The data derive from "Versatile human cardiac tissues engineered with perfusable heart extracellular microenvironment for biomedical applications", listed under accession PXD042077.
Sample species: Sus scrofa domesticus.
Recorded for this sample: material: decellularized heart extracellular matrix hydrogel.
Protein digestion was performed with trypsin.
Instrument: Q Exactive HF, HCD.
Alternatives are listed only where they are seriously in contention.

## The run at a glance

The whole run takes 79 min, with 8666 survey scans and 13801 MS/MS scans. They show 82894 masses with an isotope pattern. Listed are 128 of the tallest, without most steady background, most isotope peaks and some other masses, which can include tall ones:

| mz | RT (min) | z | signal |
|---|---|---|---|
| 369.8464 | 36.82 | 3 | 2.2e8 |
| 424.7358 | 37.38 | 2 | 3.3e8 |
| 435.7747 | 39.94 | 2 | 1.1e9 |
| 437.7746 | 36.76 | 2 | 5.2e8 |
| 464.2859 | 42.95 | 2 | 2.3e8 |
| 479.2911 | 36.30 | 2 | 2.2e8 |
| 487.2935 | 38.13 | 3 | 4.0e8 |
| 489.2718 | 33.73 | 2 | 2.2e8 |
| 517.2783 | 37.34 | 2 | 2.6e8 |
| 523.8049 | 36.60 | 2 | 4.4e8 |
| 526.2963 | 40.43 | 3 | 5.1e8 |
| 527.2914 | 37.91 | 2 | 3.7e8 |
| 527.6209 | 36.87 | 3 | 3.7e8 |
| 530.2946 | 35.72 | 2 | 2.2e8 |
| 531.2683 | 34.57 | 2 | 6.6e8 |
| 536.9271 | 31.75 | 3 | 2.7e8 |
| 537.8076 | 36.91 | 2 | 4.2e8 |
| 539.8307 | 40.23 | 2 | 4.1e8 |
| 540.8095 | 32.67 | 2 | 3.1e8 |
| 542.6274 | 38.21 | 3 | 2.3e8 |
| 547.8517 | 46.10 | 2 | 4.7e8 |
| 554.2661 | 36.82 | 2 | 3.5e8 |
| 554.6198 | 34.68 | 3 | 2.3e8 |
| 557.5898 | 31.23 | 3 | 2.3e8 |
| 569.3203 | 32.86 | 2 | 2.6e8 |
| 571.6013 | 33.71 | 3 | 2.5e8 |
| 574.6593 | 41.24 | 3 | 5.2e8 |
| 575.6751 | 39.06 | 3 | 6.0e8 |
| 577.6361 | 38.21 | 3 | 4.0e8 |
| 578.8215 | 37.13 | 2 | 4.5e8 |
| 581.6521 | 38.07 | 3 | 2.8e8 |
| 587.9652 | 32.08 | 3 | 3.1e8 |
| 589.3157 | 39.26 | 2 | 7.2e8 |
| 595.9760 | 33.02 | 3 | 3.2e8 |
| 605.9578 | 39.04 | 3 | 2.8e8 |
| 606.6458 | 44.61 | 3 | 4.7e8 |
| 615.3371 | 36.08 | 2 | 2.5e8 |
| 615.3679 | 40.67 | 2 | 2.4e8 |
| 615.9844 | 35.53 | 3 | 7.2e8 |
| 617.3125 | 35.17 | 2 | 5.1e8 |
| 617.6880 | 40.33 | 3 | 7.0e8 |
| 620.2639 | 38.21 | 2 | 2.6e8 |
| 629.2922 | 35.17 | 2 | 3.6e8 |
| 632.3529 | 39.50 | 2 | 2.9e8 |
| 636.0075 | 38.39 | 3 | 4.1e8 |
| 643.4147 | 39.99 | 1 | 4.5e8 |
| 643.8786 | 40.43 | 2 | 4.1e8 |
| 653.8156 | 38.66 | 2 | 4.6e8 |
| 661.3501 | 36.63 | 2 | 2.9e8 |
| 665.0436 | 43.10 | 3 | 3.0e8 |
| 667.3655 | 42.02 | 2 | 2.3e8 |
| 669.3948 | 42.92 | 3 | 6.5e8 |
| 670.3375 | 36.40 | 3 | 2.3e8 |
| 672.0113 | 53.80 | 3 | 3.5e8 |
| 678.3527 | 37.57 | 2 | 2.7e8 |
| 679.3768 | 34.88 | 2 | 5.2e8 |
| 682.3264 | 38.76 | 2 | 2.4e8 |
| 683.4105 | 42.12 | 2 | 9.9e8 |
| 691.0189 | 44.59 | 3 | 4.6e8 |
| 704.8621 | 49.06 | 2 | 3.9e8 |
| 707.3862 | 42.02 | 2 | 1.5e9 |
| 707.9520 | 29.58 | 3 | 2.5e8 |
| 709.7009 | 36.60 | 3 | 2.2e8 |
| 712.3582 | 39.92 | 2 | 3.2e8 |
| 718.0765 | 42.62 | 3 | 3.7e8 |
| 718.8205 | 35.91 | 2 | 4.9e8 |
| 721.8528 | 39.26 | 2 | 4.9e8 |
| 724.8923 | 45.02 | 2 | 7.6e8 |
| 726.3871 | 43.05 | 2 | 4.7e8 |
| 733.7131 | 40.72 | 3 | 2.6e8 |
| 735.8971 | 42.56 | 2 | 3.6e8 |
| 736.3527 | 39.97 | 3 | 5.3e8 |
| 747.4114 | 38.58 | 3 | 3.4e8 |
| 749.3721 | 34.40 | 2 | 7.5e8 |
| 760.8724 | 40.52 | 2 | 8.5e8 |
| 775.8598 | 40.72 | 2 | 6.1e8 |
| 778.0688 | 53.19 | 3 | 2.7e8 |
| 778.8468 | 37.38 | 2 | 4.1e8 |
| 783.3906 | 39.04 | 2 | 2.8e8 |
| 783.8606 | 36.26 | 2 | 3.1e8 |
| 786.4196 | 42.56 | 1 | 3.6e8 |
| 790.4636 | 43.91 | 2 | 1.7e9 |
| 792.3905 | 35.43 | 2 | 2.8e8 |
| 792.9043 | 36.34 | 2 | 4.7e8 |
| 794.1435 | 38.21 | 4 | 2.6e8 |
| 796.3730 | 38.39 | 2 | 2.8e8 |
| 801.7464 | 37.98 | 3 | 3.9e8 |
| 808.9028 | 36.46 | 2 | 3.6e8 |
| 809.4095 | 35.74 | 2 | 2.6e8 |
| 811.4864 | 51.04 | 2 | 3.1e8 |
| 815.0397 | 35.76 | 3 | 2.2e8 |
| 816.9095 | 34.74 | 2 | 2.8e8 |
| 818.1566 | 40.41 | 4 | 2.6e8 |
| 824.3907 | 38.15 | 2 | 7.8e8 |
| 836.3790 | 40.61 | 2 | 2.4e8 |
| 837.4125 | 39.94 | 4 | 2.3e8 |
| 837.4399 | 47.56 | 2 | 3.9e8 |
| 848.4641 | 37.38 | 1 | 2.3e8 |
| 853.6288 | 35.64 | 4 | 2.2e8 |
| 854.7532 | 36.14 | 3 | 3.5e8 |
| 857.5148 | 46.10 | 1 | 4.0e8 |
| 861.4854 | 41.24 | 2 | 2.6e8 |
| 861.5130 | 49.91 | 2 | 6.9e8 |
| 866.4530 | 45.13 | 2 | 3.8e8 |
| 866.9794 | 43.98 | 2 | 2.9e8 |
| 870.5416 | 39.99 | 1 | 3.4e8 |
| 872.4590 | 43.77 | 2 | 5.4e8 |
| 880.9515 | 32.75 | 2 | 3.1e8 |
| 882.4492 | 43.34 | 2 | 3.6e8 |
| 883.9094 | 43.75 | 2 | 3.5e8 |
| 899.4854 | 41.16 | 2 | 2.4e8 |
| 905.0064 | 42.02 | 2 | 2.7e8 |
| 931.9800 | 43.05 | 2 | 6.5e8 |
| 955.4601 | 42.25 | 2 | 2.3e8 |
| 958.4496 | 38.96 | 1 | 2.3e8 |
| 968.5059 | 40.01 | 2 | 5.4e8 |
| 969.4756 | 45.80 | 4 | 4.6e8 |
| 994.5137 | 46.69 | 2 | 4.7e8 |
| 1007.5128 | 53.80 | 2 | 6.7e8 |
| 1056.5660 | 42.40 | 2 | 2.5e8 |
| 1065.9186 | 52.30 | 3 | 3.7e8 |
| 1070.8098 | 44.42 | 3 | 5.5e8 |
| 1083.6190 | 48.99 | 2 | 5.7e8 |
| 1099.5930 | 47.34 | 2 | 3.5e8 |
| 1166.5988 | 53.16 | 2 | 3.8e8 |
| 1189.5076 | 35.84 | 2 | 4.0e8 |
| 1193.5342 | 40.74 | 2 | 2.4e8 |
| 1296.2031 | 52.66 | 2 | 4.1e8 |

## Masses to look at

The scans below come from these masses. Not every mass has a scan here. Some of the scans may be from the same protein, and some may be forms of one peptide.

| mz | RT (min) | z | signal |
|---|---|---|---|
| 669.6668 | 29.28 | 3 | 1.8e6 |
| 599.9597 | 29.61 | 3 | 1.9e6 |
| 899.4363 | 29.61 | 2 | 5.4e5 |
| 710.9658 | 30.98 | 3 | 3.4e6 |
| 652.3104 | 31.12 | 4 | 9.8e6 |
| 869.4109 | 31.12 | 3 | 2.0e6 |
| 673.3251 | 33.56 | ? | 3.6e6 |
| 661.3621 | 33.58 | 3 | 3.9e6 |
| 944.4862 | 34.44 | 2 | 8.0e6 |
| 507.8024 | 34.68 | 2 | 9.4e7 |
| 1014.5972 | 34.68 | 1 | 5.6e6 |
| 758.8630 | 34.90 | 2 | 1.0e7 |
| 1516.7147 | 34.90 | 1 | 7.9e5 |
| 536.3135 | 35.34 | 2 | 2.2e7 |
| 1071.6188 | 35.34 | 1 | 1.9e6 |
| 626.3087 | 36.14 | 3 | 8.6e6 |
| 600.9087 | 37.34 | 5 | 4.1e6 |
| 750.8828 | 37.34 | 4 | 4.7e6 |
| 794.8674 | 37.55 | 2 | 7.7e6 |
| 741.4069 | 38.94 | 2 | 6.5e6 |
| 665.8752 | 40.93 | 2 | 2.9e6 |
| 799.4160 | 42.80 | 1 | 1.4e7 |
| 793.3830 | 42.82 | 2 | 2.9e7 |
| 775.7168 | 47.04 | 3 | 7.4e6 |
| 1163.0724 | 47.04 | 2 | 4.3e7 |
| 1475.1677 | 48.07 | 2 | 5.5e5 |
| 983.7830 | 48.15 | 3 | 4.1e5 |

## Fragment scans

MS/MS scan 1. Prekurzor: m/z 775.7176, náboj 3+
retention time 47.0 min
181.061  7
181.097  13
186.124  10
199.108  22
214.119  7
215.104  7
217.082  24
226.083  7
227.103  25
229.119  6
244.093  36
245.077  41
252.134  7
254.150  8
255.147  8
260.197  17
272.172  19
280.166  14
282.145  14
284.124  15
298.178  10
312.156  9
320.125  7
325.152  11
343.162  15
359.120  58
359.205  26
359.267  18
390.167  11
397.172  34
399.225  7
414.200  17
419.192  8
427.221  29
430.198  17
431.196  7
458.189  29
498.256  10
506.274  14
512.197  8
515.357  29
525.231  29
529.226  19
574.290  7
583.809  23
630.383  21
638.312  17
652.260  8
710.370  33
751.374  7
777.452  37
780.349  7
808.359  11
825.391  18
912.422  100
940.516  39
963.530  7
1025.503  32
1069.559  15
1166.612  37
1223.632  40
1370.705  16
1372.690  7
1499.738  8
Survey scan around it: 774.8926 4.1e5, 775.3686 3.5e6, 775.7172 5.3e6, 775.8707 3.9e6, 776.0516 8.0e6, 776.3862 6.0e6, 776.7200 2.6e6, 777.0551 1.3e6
Ions assigned:
y2	260.197
y3	359.267
y5	515.357
y6	630.383
y7	777.452
y8	940.516
y9	1069.559
y10	1166.612
y10++	583.809
y11	1223.632
y12	1370.705
y13	1499.738
b2	245.077
b3	359.120
b4	458.189
b5	529.226
b5-NH3	512.197
a2	217.082
internal PTV-H2O	280.166
internal GPE	284.124
internal PTV	298.178
internal FDG	320.125
internal ENV-H2O	325.152
internal ENV	343.162
internal PEY	390.167
internal ENVA	414.200
internal FDGV	419.192
internal PTVE	427.221
internal EFGP	431.196
internal PTVEF	574.290
internal PEYFD	652.260
Ranked matches:
1. DENVAPTVEFGPEYFDGVVIK	near certain, 99%

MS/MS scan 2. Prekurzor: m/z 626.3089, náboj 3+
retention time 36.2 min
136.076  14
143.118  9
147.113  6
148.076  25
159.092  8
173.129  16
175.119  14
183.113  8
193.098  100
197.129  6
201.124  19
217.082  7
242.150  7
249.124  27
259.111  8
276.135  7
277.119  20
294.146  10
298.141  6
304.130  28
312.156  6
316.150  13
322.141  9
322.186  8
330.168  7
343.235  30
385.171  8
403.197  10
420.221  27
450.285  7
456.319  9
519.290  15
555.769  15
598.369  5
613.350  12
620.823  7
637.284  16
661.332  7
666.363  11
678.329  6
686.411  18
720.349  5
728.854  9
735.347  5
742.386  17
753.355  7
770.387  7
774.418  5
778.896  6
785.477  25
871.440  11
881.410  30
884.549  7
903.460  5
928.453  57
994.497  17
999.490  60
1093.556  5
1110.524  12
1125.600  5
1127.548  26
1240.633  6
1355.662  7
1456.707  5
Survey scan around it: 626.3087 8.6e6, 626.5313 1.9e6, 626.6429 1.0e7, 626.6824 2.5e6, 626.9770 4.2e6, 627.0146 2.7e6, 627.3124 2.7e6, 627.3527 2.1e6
Ions assigned:
y1	175.119
y2	322.186
y3	450.285
y4	613.350
y5	742.386
y6	871.440
y7	928.453
y8	999.490
y9	1127.548
y10	1240.633
y10++	620.823
y11	1355.662
y11++	678.329
y12	1456.707
y12++	728.854
b2	322.141
b5	637.284
y9-NH3	1110.524
y9-NH3++	555.769
y12-NH3++	720.349
b2-H2O	304.130
b3-H2O	403.197
a1	193.098
a2	294.146
internal TV-CO	173.129
internal TV-H2O	183.113
internal TV	201.124
internal TD	217.082
internal LQ	242.150
internal VTD-H2O	298.141
internal TDL-H2O	312.156
internal VTD	316.150
internal TDL	330.168
imm. Y	136.076
Ranked matches:
1. (+57.02)-YTVTDLQAGEEYKFR	likely, 70%

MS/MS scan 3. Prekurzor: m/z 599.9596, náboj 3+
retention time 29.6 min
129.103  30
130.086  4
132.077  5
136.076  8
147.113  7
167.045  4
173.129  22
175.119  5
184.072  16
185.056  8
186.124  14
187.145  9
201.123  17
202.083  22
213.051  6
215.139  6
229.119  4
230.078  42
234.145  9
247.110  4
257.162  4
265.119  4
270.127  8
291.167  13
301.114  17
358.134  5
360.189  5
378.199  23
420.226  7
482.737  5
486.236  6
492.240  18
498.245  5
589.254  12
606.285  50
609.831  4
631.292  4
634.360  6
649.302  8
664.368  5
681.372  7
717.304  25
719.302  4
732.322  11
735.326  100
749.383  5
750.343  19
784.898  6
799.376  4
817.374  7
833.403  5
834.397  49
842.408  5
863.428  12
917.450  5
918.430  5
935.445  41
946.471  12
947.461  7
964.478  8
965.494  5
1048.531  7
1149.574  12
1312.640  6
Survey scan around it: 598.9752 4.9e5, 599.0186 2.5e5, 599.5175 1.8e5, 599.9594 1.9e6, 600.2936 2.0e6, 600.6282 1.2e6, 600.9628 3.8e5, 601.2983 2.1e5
Ions assigned:
y1	147.113
y2	234.145
y3	291.167
y4	378.199
y5	492.240
y6	606.285
y7	735.326
y8	834.397
y9	935.445
y10	1048.531
y11	1149.574
y12	1312.640
y14++	749.383
y15++	784.898
y16++	842.408
b2	230.078
b3	301.114
b4	358.134
b5	486.236
b6	649.302
b7	750.343
b8	863.428
b9	964.478
b9++	482.737
y1-H2O	129.103
y1-NH3	130.086
y4-H2O	360.189
y6-NH3	589.254
y8-NH3	817.374
y9-NH3	918.430
y16-H2O++	833.403
b2-NH3	213.051
b6-H2O	631.292
b7-H2O	732.322
b9-H2O	946.471
b9-NH3	947.461
a2	202.083
internal TV-CO	173.129
internal GK	186.124
internal TL-CO	187.145
internal TV	201.123
internal TL	215.139
internal VE	229.119
internal YT-H2O	247.110
internal AGK	257.162
internal YT	265.119
internal AGKY	420.226
imm. Y	136.076
Ranked matches:
1. NDAGKYTLTVENNSGSK	near certain, 99%

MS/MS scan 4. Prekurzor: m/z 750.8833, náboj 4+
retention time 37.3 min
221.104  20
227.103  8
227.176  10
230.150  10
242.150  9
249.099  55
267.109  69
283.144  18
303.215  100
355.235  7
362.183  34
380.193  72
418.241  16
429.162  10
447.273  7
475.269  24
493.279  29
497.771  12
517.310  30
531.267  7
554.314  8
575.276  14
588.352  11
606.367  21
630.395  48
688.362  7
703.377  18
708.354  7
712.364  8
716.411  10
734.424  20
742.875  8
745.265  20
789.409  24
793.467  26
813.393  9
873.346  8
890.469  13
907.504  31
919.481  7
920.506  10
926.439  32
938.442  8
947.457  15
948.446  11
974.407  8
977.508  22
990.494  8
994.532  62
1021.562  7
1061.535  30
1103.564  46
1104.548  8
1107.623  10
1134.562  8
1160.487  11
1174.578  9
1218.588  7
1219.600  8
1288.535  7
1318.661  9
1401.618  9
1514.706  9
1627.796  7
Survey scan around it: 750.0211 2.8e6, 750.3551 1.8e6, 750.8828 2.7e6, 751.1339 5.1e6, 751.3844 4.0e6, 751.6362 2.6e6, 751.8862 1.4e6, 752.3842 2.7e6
Ions assigned:
y2	303.215
y3	418.241
y4	517.310
y5	630.395
y6	793.467
y7	907.504
y8	994.532
y8++	497.771
y9	1107.623
y9++	554.314
y13++	712.364
y15++	813.393
y17++	926.439
y18++	990.494
b2	267.109
b3	380.193
b4	493.279
b5	606.367
b6	734.424
b7	920.506
b8	1021.562
b13++	789.409
b17++	947.457
b20++	1104.548
y7-NH3	890.469
y8-NH3	977.508
b2-H2O	249.099
b3-H2O	362.183
b4-H2O	475.269
b5-H2O	588.352
b6-H2O	716.411
b17-H2O++	938.442
internal PE	227.103
internal II	227.176
internal TK	230.150
internal IQ	242.150
internal IIQ	355.235
internal PESD	429.162
Ranked matches:
1. EHIIIQWTKPESDGGSDISNYLVDKR	near certain, 99%

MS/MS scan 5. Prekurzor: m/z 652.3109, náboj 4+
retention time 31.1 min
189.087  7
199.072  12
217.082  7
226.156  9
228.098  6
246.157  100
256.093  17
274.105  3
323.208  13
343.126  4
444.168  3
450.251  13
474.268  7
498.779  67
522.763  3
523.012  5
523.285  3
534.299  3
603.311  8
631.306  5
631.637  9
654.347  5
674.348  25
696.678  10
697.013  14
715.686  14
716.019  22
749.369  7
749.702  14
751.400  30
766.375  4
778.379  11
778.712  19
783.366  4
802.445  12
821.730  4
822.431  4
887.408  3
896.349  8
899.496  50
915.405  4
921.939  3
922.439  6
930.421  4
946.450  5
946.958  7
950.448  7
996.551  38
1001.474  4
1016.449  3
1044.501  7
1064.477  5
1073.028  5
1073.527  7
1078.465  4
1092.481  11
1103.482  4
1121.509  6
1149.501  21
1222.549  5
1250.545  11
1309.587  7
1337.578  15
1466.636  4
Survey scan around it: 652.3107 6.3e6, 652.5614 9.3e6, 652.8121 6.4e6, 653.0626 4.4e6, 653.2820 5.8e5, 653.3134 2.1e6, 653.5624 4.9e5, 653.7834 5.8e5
Ions assigned:
y2	246.157
y4	474.268
y5	603.311
y6	674.348
y7	802.445
y8	899.496
y8++	450.251
y9	996.551
y9++	498.779
y10++	534.299
y16++	946.450
y16+++	631.306
y18+++	696.678
y19++	1073.028
y19+++	715.686
y20+++	749.369
y21+++	778.379
b3	274.105
y15-NH3++	887.408
b3-H2O	256.093
b4-H2O	343.126
internal ST	189.087
internal SE-H2O	199.072
internal SE	217.082
internal PK	226.156
internal PPK	323.208
internal PPKAE	523.285
internal PKAELD	654.347
y16+++ isotope	631.637
y18+++ isotope	697.013
y19+++ isotope	716.019
y20+++ isotope	749.702
y21+++ isotope	778.712
y16++ isotope	946.958
y19++ isotope	1073.527
Ranked matches:
1. GSESTGPVTC(+57.02)RDEYAPPKAELDAR	near certain, 99%

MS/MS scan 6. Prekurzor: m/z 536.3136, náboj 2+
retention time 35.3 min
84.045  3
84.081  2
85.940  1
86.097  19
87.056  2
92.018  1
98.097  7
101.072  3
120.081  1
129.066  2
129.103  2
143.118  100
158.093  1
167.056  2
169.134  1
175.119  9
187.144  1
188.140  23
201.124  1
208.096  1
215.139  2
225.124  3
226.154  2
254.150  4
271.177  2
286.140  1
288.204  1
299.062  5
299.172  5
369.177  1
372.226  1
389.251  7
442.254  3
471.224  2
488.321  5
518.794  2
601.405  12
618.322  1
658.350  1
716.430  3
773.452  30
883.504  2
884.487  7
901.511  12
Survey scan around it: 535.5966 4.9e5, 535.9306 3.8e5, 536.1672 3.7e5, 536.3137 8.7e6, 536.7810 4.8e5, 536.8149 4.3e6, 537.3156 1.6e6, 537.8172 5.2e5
Ions assigned:
y1	175.119
y2	288.204
y3	389.251
y4	488.321
y5	601.405
y6	716.430
y7	773.452
y8	901.511
b2	299.172
b4	471.224
y1-NH3	158.093
y3-NH3	372.226
y8-H2O	883.504
y8-NH3	884.487
y8-H2O++	442.254
a1	143.118
a2	271.177
internal TI-CO	187.144
internal VT	201.124
internal TI	215.139
internal GDL	286.140
imm. Q-NH3	84.045
imm. L/I	86.097
imm. Q	101.072
Ranked matches:
1. (+57.02)-LQGDLVTIR	very likely, 90%

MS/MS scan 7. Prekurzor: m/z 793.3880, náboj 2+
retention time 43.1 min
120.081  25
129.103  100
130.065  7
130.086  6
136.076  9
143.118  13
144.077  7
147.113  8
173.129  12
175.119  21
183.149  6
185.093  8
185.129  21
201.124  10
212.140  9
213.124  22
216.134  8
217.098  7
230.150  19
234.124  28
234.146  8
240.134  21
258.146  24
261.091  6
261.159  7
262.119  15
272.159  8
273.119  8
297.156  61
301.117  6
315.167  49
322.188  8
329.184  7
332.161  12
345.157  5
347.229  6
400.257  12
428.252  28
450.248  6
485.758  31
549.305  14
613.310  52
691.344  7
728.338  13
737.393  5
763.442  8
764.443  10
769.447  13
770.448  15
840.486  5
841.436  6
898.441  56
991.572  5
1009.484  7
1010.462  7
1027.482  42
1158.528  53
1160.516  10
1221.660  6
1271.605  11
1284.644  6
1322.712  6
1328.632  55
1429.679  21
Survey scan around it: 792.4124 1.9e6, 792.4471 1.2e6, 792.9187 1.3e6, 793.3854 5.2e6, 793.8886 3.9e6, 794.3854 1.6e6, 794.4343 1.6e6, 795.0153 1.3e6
Ions assigned:
y1	175.119
y2	322.188
y3	450.248
y4	613.310
y5	728.338
y7	898.441
y8	1027.482
y9	1158.528
y10	1271.605
y11	1328.632
y12	1429.679
b2	258.146
b3	315.167
b4	428.252
y8-H2O	1009.484
y8-NH3	1010.462
b2-H2O	240.134
b3-H2O	297.156
a1	129.103
a2	230.150
a4	400.257
internal ME	261.091
internal TGL	272.159
imm. F	120.081
imm. Y	136.076
Ranked matches:
1. (+57.02)-VTGLMEGLDYQFR	very likely, 85%

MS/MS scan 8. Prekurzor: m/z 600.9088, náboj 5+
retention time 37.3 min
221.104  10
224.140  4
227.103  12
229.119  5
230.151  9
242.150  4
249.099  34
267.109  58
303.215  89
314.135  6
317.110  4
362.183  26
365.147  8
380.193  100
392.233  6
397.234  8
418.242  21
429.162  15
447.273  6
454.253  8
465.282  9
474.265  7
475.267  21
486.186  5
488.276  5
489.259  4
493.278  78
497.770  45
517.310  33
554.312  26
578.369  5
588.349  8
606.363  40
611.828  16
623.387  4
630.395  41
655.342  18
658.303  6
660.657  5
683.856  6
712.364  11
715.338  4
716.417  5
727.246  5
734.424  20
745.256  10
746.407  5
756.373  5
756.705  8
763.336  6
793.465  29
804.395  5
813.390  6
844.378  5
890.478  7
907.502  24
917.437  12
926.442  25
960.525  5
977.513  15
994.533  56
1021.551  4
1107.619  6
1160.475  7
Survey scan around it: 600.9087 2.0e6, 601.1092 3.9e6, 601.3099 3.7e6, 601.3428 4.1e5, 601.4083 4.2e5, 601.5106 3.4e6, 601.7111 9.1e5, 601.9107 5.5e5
The same neutral mass as scan 4, at another charge and at about the same time. Shared peaks include scan 4's y7, y8, y8++, y9, y9++, y13++, y15++ and y17++.
Ions assigned:
y2	303.215
y3	418.242
y4	517.310
y5	630.395
y6	793.465
y6++	397.234
y7	907.502
y7++	454.253
y8	994.533
y8++	497.770
y9	1107.619
y9++	554.312
y10++	611.828
y11++	655.342
y12++	683.856
y13++	712.364
y15++	813.390
y17++	926.442
y18+++	660.657
y20+++	756.373
b2	267.109
b3	380.193
b4	493.278
b5	606.363
b6	734.424
b8	1021.551
y7-NH3	890.478
y8-NH3	977.513
y8-NH3++	489.259
y15-H2O++	804.395
y17-H2O++	917.437
b2-H2O	249.099
b3-H2O	362.183
b4-H2O	475.267
b5-H2O	588.349
b6-H2O	716.417
a4	465.282
a5	578.369
internal PE	227.103
internal DI	229.119
internal TK	230.151
internal IQ	242.150
internal PES	314.135
internal SDGG	317.110
internal SNY	365.147
internal PESD	429.162
internal PESDG	486.186
y20+++ isotope	756.705
Ranked matches:
1. EHIIIQWTKPESDGGSDISNYLVDKR	near certain, 99%

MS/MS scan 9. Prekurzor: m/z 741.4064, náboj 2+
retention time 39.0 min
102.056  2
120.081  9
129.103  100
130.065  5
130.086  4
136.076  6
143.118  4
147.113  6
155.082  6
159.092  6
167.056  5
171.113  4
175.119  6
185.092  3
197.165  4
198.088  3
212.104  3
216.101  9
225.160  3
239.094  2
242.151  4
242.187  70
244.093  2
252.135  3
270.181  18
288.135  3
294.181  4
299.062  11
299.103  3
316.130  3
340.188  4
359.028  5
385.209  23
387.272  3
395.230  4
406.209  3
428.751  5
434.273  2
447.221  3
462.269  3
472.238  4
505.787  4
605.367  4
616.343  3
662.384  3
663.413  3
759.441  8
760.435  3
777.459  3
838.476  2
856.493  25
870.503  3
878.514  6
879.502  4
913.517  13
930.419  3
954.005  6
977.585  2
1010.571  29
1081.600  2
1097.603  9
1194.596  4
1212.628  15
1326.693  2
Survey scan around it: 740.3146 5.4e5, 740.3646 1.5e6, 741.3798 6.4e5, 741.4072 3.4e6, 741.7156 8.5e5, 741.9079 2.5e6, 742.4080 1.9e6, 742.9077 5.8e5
Ions assigned:
y1	147.113
y2	294.181
y3	395.230
y5	605.367
y6	662.384
y7	759.441
y8	856.493
y8++	428.751
y9	913.517
y10	1010.571
y10++	505.787
y11	1097.603
y12	1212.628
b2	270.181
b3	385.209
b4	472.238
y1-NH3	130.086
y8-H2O	838.476
a1	129.103
a2	242.187
internal PG	155.082
internal SP	185.092
internal PGP	252.135
internal PGPPG	406.209
internal PPGPI	462.269
imm. F	120.081
Ranked matches:
1. (+57.02)-VLDSPGPPGPITFK	likely, 70%

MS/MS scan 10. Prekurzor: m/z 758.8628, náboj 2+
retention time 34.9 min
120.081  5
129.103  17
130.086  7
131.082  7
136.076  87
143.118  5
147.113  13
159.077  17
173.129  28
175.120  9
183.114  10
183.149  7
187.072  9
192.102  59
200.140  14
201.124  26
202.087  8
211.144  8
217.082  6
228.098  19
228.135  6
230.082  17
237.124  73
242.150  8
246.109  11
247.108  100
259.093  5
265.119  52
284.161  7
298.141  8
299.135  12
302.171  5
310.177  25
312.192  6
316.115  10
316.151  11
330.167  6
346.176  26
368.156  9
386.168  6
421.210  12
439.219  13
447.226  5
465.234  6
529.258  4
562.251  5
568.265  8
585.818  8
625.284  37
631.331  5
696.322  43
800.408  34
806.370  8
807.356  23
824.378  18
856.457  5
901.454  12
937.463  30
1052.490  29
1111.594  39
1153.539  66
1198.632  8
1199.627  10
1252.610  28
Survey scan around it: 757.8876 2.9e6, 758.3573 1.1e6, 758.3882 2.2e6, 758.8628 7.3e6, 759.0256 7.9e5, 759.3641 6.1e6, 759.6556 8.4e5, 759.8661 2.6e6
Ions assigned:
y1	147.113
y2	310.177
y3	439.219
y4	568.265
y5	625.284
y6	696.322
y7	824.378
y8	937.463
y9	1052.490
y10	1153.539
y11	1252.610
b2	265.119
b4	465.234
y1-H2O	129.103
y1-NH3	130.086
y3-H2O	421.210
y7-H2O	806.370
y7-NH3	807.356
b2-H2O	247.108
b3-H2O	346.176
b4-H2O	447.226
b5-H2O	562.251
a2	237.124
internal GE-CO	159.077
internal TV-CO	173.129
internal TV-H2O	183.114
internal GE	187.072
internal TV	201.124
internal TD	217.082
internal LQ	242.150
internal EE	259.093
internal TVT-H2O	284.161
internal VTD-H2O	298.141
internal TVT	302.171
internal GEE	316.115
internal VTD	316.151
internal TDL	330.167
internal QAGE	386.168
imm. Y	136.076
Ranked matches:
1. YTVTDLQAGEEYK	near certain, 99%

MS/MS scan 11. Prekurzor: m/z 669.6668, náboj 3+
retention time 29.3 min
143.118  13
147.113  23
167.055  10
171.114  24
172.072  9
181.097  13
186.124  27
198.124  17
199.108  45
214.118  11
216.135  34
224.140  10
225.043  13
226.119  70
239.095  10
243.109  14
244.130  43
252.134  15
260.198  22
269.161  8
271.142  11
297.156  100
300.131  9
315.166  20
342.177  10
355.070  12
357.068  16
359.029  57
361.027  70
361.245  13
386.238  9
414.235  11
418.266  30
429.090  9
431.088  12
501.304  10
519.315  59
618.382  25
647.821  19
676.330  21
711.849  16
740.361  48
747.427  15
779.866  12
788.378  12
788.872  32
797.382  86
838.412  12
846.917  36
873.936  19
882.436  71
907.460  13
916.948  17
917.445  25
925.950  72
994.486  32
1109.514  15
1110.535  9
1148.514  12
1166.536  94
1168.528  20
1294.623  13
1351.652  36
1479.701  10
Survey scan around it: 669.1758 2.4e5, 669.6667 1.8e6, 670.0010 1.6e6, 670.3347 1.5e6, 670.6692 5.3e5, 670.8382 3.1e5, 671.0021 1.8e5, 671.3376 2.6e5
Ions assigned:
y1	147.113
y2	260.198
y3	361.245
y4	418.266
y5	519.315
y6	618.382
y7	747.427
y8	907.460
y9	994.486
y10	1109.514
y11	1166.536
y12	1294.623
y12++	647.821
y13	1351.652
y13++	676.330
y14++	711.849
y15	1479.701
y15++	740.361
y16++	797.382
y17++	846.917
y18++	882.436
y19++	925.950
b2	244.130
b3	315.166
b4	414.235
y5-H2O	501.304
y16-H2O++	788.378
y16-NH3++	788.872
y19-H2O++	916.948
y19-NH3++	917.445
b2-H2O	226.119
b3-H2O	297.156
a2	216.135
a4	386.238
internal AV-CO	143.118
internal AV	171.114
internal NG	172.072
internal GK	186.124
internal VN	214.118
internal NGA	243.109
internal VNG	271.142
internal NGAG	300.131
internal AVNG	342.177
Ranked matches:
1. (+57.02)-VSAVNGAGKGDSC(+57.02)EVTGTIK	likely, 80%

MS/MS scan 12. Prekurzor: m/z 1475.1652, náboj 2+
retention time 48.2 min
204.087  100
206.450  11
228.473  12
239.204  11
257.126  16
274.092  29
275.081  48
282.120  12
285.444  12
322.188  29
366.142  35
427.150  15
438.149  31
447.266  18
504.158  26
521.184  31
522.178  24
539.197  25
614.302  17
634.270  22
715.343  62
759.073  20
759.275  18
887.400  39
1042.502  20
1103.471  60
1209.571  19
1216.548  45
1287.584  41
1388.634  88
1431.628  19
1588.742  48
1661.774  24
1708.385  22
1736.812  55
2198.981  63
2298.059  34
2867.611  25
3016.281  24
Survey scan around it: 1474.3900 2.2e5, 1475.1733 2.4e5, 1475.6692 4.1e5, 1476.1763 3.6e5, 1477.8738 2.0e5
Ions assigned:
y2	322.188
y4	614.302
y5	715.343
y7	887.400
y9	1103.471
y10	1216.548
y11	1287.584
y12	1388.634
y14	1588.742
y19	2198.981
y20	2298.059
b2	275.081
b3	438.149
b4	539.197
b4-H2O	521.184
b5-H2O	634.270
Ranked matches:
1. C(+57.02)NYTIVSDNFFTVTALSEGDTYEFR	near certain, 99%

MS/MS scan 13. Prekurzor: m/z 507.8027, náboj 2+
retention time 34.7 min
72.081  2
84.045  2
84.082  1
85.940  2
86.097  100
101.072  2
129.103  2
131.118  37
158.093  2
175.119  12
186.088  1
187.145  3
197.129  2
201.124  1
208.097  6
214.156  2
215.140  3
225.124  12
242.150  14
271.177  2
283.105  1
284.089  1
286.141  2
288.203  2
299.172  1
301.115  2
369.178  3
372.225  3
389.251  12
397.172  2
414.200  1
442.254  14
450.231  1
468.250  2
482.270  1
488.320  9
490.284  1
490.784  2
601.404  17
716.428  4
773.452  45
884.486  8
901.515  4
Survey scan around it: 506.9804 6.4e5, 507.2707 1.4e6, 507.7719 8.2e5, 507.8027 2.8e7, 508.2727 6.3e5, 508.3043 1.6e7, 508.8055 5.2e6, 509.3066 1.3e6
Against scan 6, the neutral mass is about 57.02 Da lighter. The peaks in common include scan 6's y1, y2, y3, y4, y5, y6, y7 and y8. Shifted by that mass: scan 6's b2 to 242.150, b4 to 414.200.
Ions assigned:
y1	175.119
y2	288.203
y3	389.251
y4	488.320
y5	601.404
y6	716.428
y7	773.452
y8	901.515
b2	242.150
b3	299.172
b4	414.200
y1-NH3	158.093
y3-NH3	372.225
y8-NH3	884.486
y8-H2O++	442.254
b2-NH3	225.124
b4-NH3	397.172
a2	214.156
a3	271.177
internal QG	186.088
internal TI-CO	187.145
internal TI-H2O	197.129
internal VT	201.124
internal TI	215.140
internal GDL	286.141
internal QGD	301.115
imm. V	72.081
imm. Q-NH3	84.045
imm. L/I	86.097
imm. Q	101.072
Ranked matches:
1. LQGDLVTIR	near certain, 99%

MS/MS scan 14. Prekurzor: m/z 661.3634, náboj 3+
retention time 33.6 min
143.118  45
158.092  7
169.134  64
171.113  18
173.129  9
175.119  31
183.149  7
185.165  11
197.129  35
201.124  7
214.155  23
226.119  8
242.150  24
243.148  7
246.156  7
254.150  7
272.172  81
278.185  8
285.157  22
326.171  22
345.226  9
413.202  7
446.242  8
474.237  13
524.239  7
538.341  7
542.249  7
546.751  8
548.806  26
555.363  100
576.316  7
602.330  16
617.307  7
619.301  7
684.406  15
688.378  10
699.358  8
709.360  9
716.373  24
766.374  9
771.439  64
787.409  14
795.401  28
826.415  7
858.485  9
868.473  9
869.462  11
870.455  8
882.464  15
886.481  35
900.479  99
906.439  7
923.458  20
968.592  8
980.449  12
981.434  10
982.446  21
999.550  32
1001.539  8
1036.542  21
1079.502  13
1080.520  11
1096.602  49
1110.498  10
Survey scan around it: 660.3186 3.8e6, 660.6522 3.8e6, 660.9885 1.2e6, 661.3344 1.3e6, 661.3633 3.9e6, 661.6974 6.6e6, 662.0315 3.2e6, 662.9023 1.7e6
Ions assigned:
y1	175.119
y2	246.156
y3	345.226
y5	555.363
y5++	278.185
y6	684.406
y7	771.439
y8	900.479
y9	999.550
y10	1096.602
y10++	548.806
b2	171.113
b3	285.157
b5	576.316
b8	787.409
b9	886.481
y1-NH3	158.092
y5-NH3	538.341
y8-H2O	882.464
b9-H2O	868.473
b9-NH3	869.462
a2	143.118
a9	858.485
internal VP-CO	169.134
internal VP	197.129
internal NK	243.148
internal PGV	254.150
internal PVE	326.171
internal PVES	413.202
internal KYGP	446.242
internal PVESE	542.249
Ranked matches:
1. AVNKYGPGVPVESEPIVAR	near certain, 99%

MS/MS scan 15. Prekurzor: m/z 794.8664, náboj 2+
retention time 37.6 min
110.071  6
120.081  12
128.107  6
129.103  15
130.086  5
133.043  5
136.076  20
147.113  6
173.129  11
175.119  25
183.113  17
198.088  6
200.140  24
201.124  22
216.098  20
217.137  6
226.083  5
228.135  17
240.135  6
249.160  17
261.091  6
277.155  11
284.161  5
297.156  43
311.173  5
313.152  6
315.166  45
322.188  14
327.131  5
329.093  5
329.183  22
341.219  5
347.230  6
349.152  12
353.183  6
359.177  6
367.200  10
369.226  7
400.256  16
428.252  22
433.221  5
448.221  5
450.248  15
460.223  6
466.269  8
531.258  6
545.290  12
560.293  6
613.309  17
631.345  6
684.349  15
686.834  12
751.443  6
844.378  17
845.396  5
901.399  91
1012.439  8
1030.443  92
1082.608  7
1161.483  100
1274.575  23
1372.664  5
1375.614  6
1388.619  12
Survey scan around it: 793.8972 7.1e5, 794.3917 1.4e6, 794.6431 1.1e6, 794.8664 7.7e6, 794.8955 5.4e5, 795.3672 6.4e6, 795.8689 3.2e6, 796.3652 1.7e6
Ions assigned:
y1	175.119
y2	322.188
y3	450.248
y4	613.309
y5	684.349
y6	844.378
y7	901.399
y8	1030.443
y9	1161.483
y10	1274.575
y11	1388.619
b2	201.124
b3	315.166
b4	428.252
y3-NH3	433.221
y8-H2O	1012.439
b2-H2O	183.113
b3-H2O	297.156
a2	173.129
a4	400.256
internal TN-H2O	198.088
internal NL-CO	200.140
internal TN	216.098
internal NL	228.135
internal ME	261.091
internal TNL-H2O	311.173
internal TNL	329.183
internal NLM	359.177
internal TNLM	460.223
imm. F	120.081
imm. C(cam)	133.043
imm. Y	136.076
Ranked matches:
1. VTNLMEGC(+57.02)AYQFR	near certain, 99%

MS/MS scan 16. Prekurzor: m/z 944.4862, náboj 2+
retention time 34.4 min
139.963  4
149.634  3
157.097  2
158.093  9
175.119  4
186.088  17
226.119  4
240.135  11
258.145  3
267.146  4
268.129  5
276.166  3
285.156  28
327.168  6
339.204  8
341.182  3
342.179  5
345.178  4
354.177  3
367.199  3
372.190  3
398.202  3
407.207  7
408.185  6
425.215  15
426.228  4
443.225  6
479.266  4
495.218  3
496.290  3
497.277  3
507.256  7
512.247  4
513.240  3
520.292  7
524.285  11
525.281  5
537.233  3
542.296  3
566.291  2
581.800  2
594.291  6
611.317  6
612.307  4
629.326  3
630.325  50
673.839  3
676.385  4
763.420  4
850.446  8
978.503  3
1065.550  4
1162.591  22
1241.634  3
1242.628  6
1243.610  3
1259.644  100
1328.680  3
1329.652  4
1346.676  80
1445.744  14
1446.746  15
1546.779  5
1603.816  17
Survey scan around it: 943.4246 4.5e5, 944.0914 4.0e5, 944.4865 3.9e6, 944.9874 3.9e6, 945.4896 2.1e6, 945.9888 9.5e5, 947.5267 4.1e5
Ions assigned:
y1	175.119
y2	276.166
y3	407.207
y4	520.292
y6	676.385
y7	763.420
y8	850.446
y9	978.503
y11	1162.591
y11++	581.800
y12	1259.644
y12++	630.325
y13	1346.676
y13++	673.839
y14	1445.744
y15	1546.779
y16	1603.816
b2	186.088
b3	285.156
b4	342.179
b5	443.225
b6	542.296
b7	629.326
y12-H2O	1241.634
y12-NH3	1242.628
y13-NH3	1329.652
b3-H2O	267.146
b3-NH3	268.129
b5-H2O	425.215
b6-H2O	524.285
b7-H2O	611.317
a2	158.093
internal VG	157.097
internal VGT-H2O	240.135
internal VGT	258.145
internal GTVS	345.178
y14 isotope	1446.746
Ranked matches:
1. NAVGTVSPPSQSSGVIMTR	near certain, 99%

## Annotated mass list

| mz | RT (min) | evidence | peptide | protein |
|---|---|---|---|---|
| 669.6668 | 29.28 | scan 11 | (+57.02)-VSAVNGAGKGDSC(+57.02)EVTGTIK (uncertain) | Titin (A0A8D0P1X1), if the peptide is right |
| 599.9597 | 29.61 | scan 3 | NDAGKYTLTVENNSGSK | Titin (A0A8D0P1X1) |
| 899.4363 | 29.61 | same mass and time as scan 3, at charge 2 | NDAGKYTLTVENNSGSK | Titin (A0A8D0P1X1) |
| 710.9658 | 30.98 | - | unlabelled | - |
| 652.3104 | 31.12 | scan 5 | GSESTGPVTC(+57.02)RDEYAPPKAELDAR | Titin (A0A8D0P1X1) |
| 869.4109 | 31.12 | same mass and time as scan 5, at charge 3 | GSESTGPVTC(+57.02)RDEYAPPKAELDAR | Titin (A0A8D0P1X1) |
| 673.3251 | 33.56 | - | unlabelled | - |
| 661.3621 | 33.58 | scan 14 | AVNKYGPGVPVESEPIVAR | Titin (A0A8D0P1X1) |
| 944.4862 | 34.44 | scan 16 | NAVGTVSPPSQSSGVIMTR | Titin (A0A8D0P1X1) |
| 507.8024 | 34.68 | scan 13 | LQGDLVTIR | Titin (A0A8D0P1X1) |
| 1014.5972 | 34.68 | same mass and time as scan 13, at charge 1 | LQGDLVTIR | Titin (A0A8D0P1X1) |
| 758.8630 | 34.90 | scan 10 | YTVTDLQAGEEYK | Titin (A0A8D0P1X1) |
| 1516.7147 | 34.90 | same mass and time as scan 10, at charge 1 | YTVTDLQAGEEYK | Titin (A0A8D0P1X1) |
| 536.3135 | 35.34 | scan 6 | (+57.02)-LQGDLVTIR | Titin (A0A8D0P1X1) |
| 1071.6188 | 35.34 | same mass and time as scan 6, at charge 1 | (+57.02)-LQGDLVTIR | Titin (A0A8D0P1X1) |
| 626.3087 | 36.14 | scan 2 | (+57.02)-YTVTDLQAGEEYKFR (uncertain) | Titin (A0A8D0P1X1), if the peptide is right |
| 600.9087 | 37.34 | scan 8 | EHIIIQWTKPESDGGSDISNYLVDKR | Titin (A0A8D0P1X1) |
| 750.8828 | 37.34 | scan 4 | EHIIIQWTKPESDGGSDISNYLVDKR | Titin (A0A8D0P1X1) |
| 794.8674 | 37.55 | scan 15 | VTNLMEGC(+57.02)AYQFR | Titin (A0A8D0P1X1) |
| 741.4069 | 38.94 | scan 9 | (+57.02)-VLDSPGPPGPITFK (uncertain) | Titin (A0A8D0P1X1), if the peptide is right |
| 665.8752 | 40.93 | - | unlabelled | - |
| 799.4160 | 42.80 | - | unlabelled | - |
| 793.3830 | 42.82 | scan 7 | (+57.02)-VTGLMEGLDYQFR | Titin (A0A8D0P1X1) |
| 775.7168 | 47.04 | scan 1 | DENVAPTVEFGPEYFDGVVIK | Titin (A0A8D0P1X1) |
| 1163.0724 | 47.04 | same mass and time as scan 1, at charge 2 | DENVAPTVEFGPEYFDGVVIK | Titin (A0A8D0P1X1) |
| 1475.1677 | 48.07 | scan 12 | C(+57.02)NYTIVSDNFFTVTALSEGDTYEFR | Titin (A0A8D0P1X1) |
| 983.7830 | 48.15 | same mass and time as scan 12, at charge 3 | C(+57.02)NYTIVSDNFFTVTALSEGDTYEFR | Titin (A0A8D0P1X1) |

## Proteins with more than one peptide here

- Scans 1, 3, 4, 5, 6, 7, 8, 10, 12, 13, 14, 15 and 16: 11 peptides of Titin (A0A8D0P1X1). These scans cover residues 21426-21438, 21540-21579, 21921-21933, 22029-22045, 22599-22623, 22636-22668, 22824-22842, 22862-22887 and 22910-22922 of its 27034 residues. Scans 2, 9 and 11 may belong here too.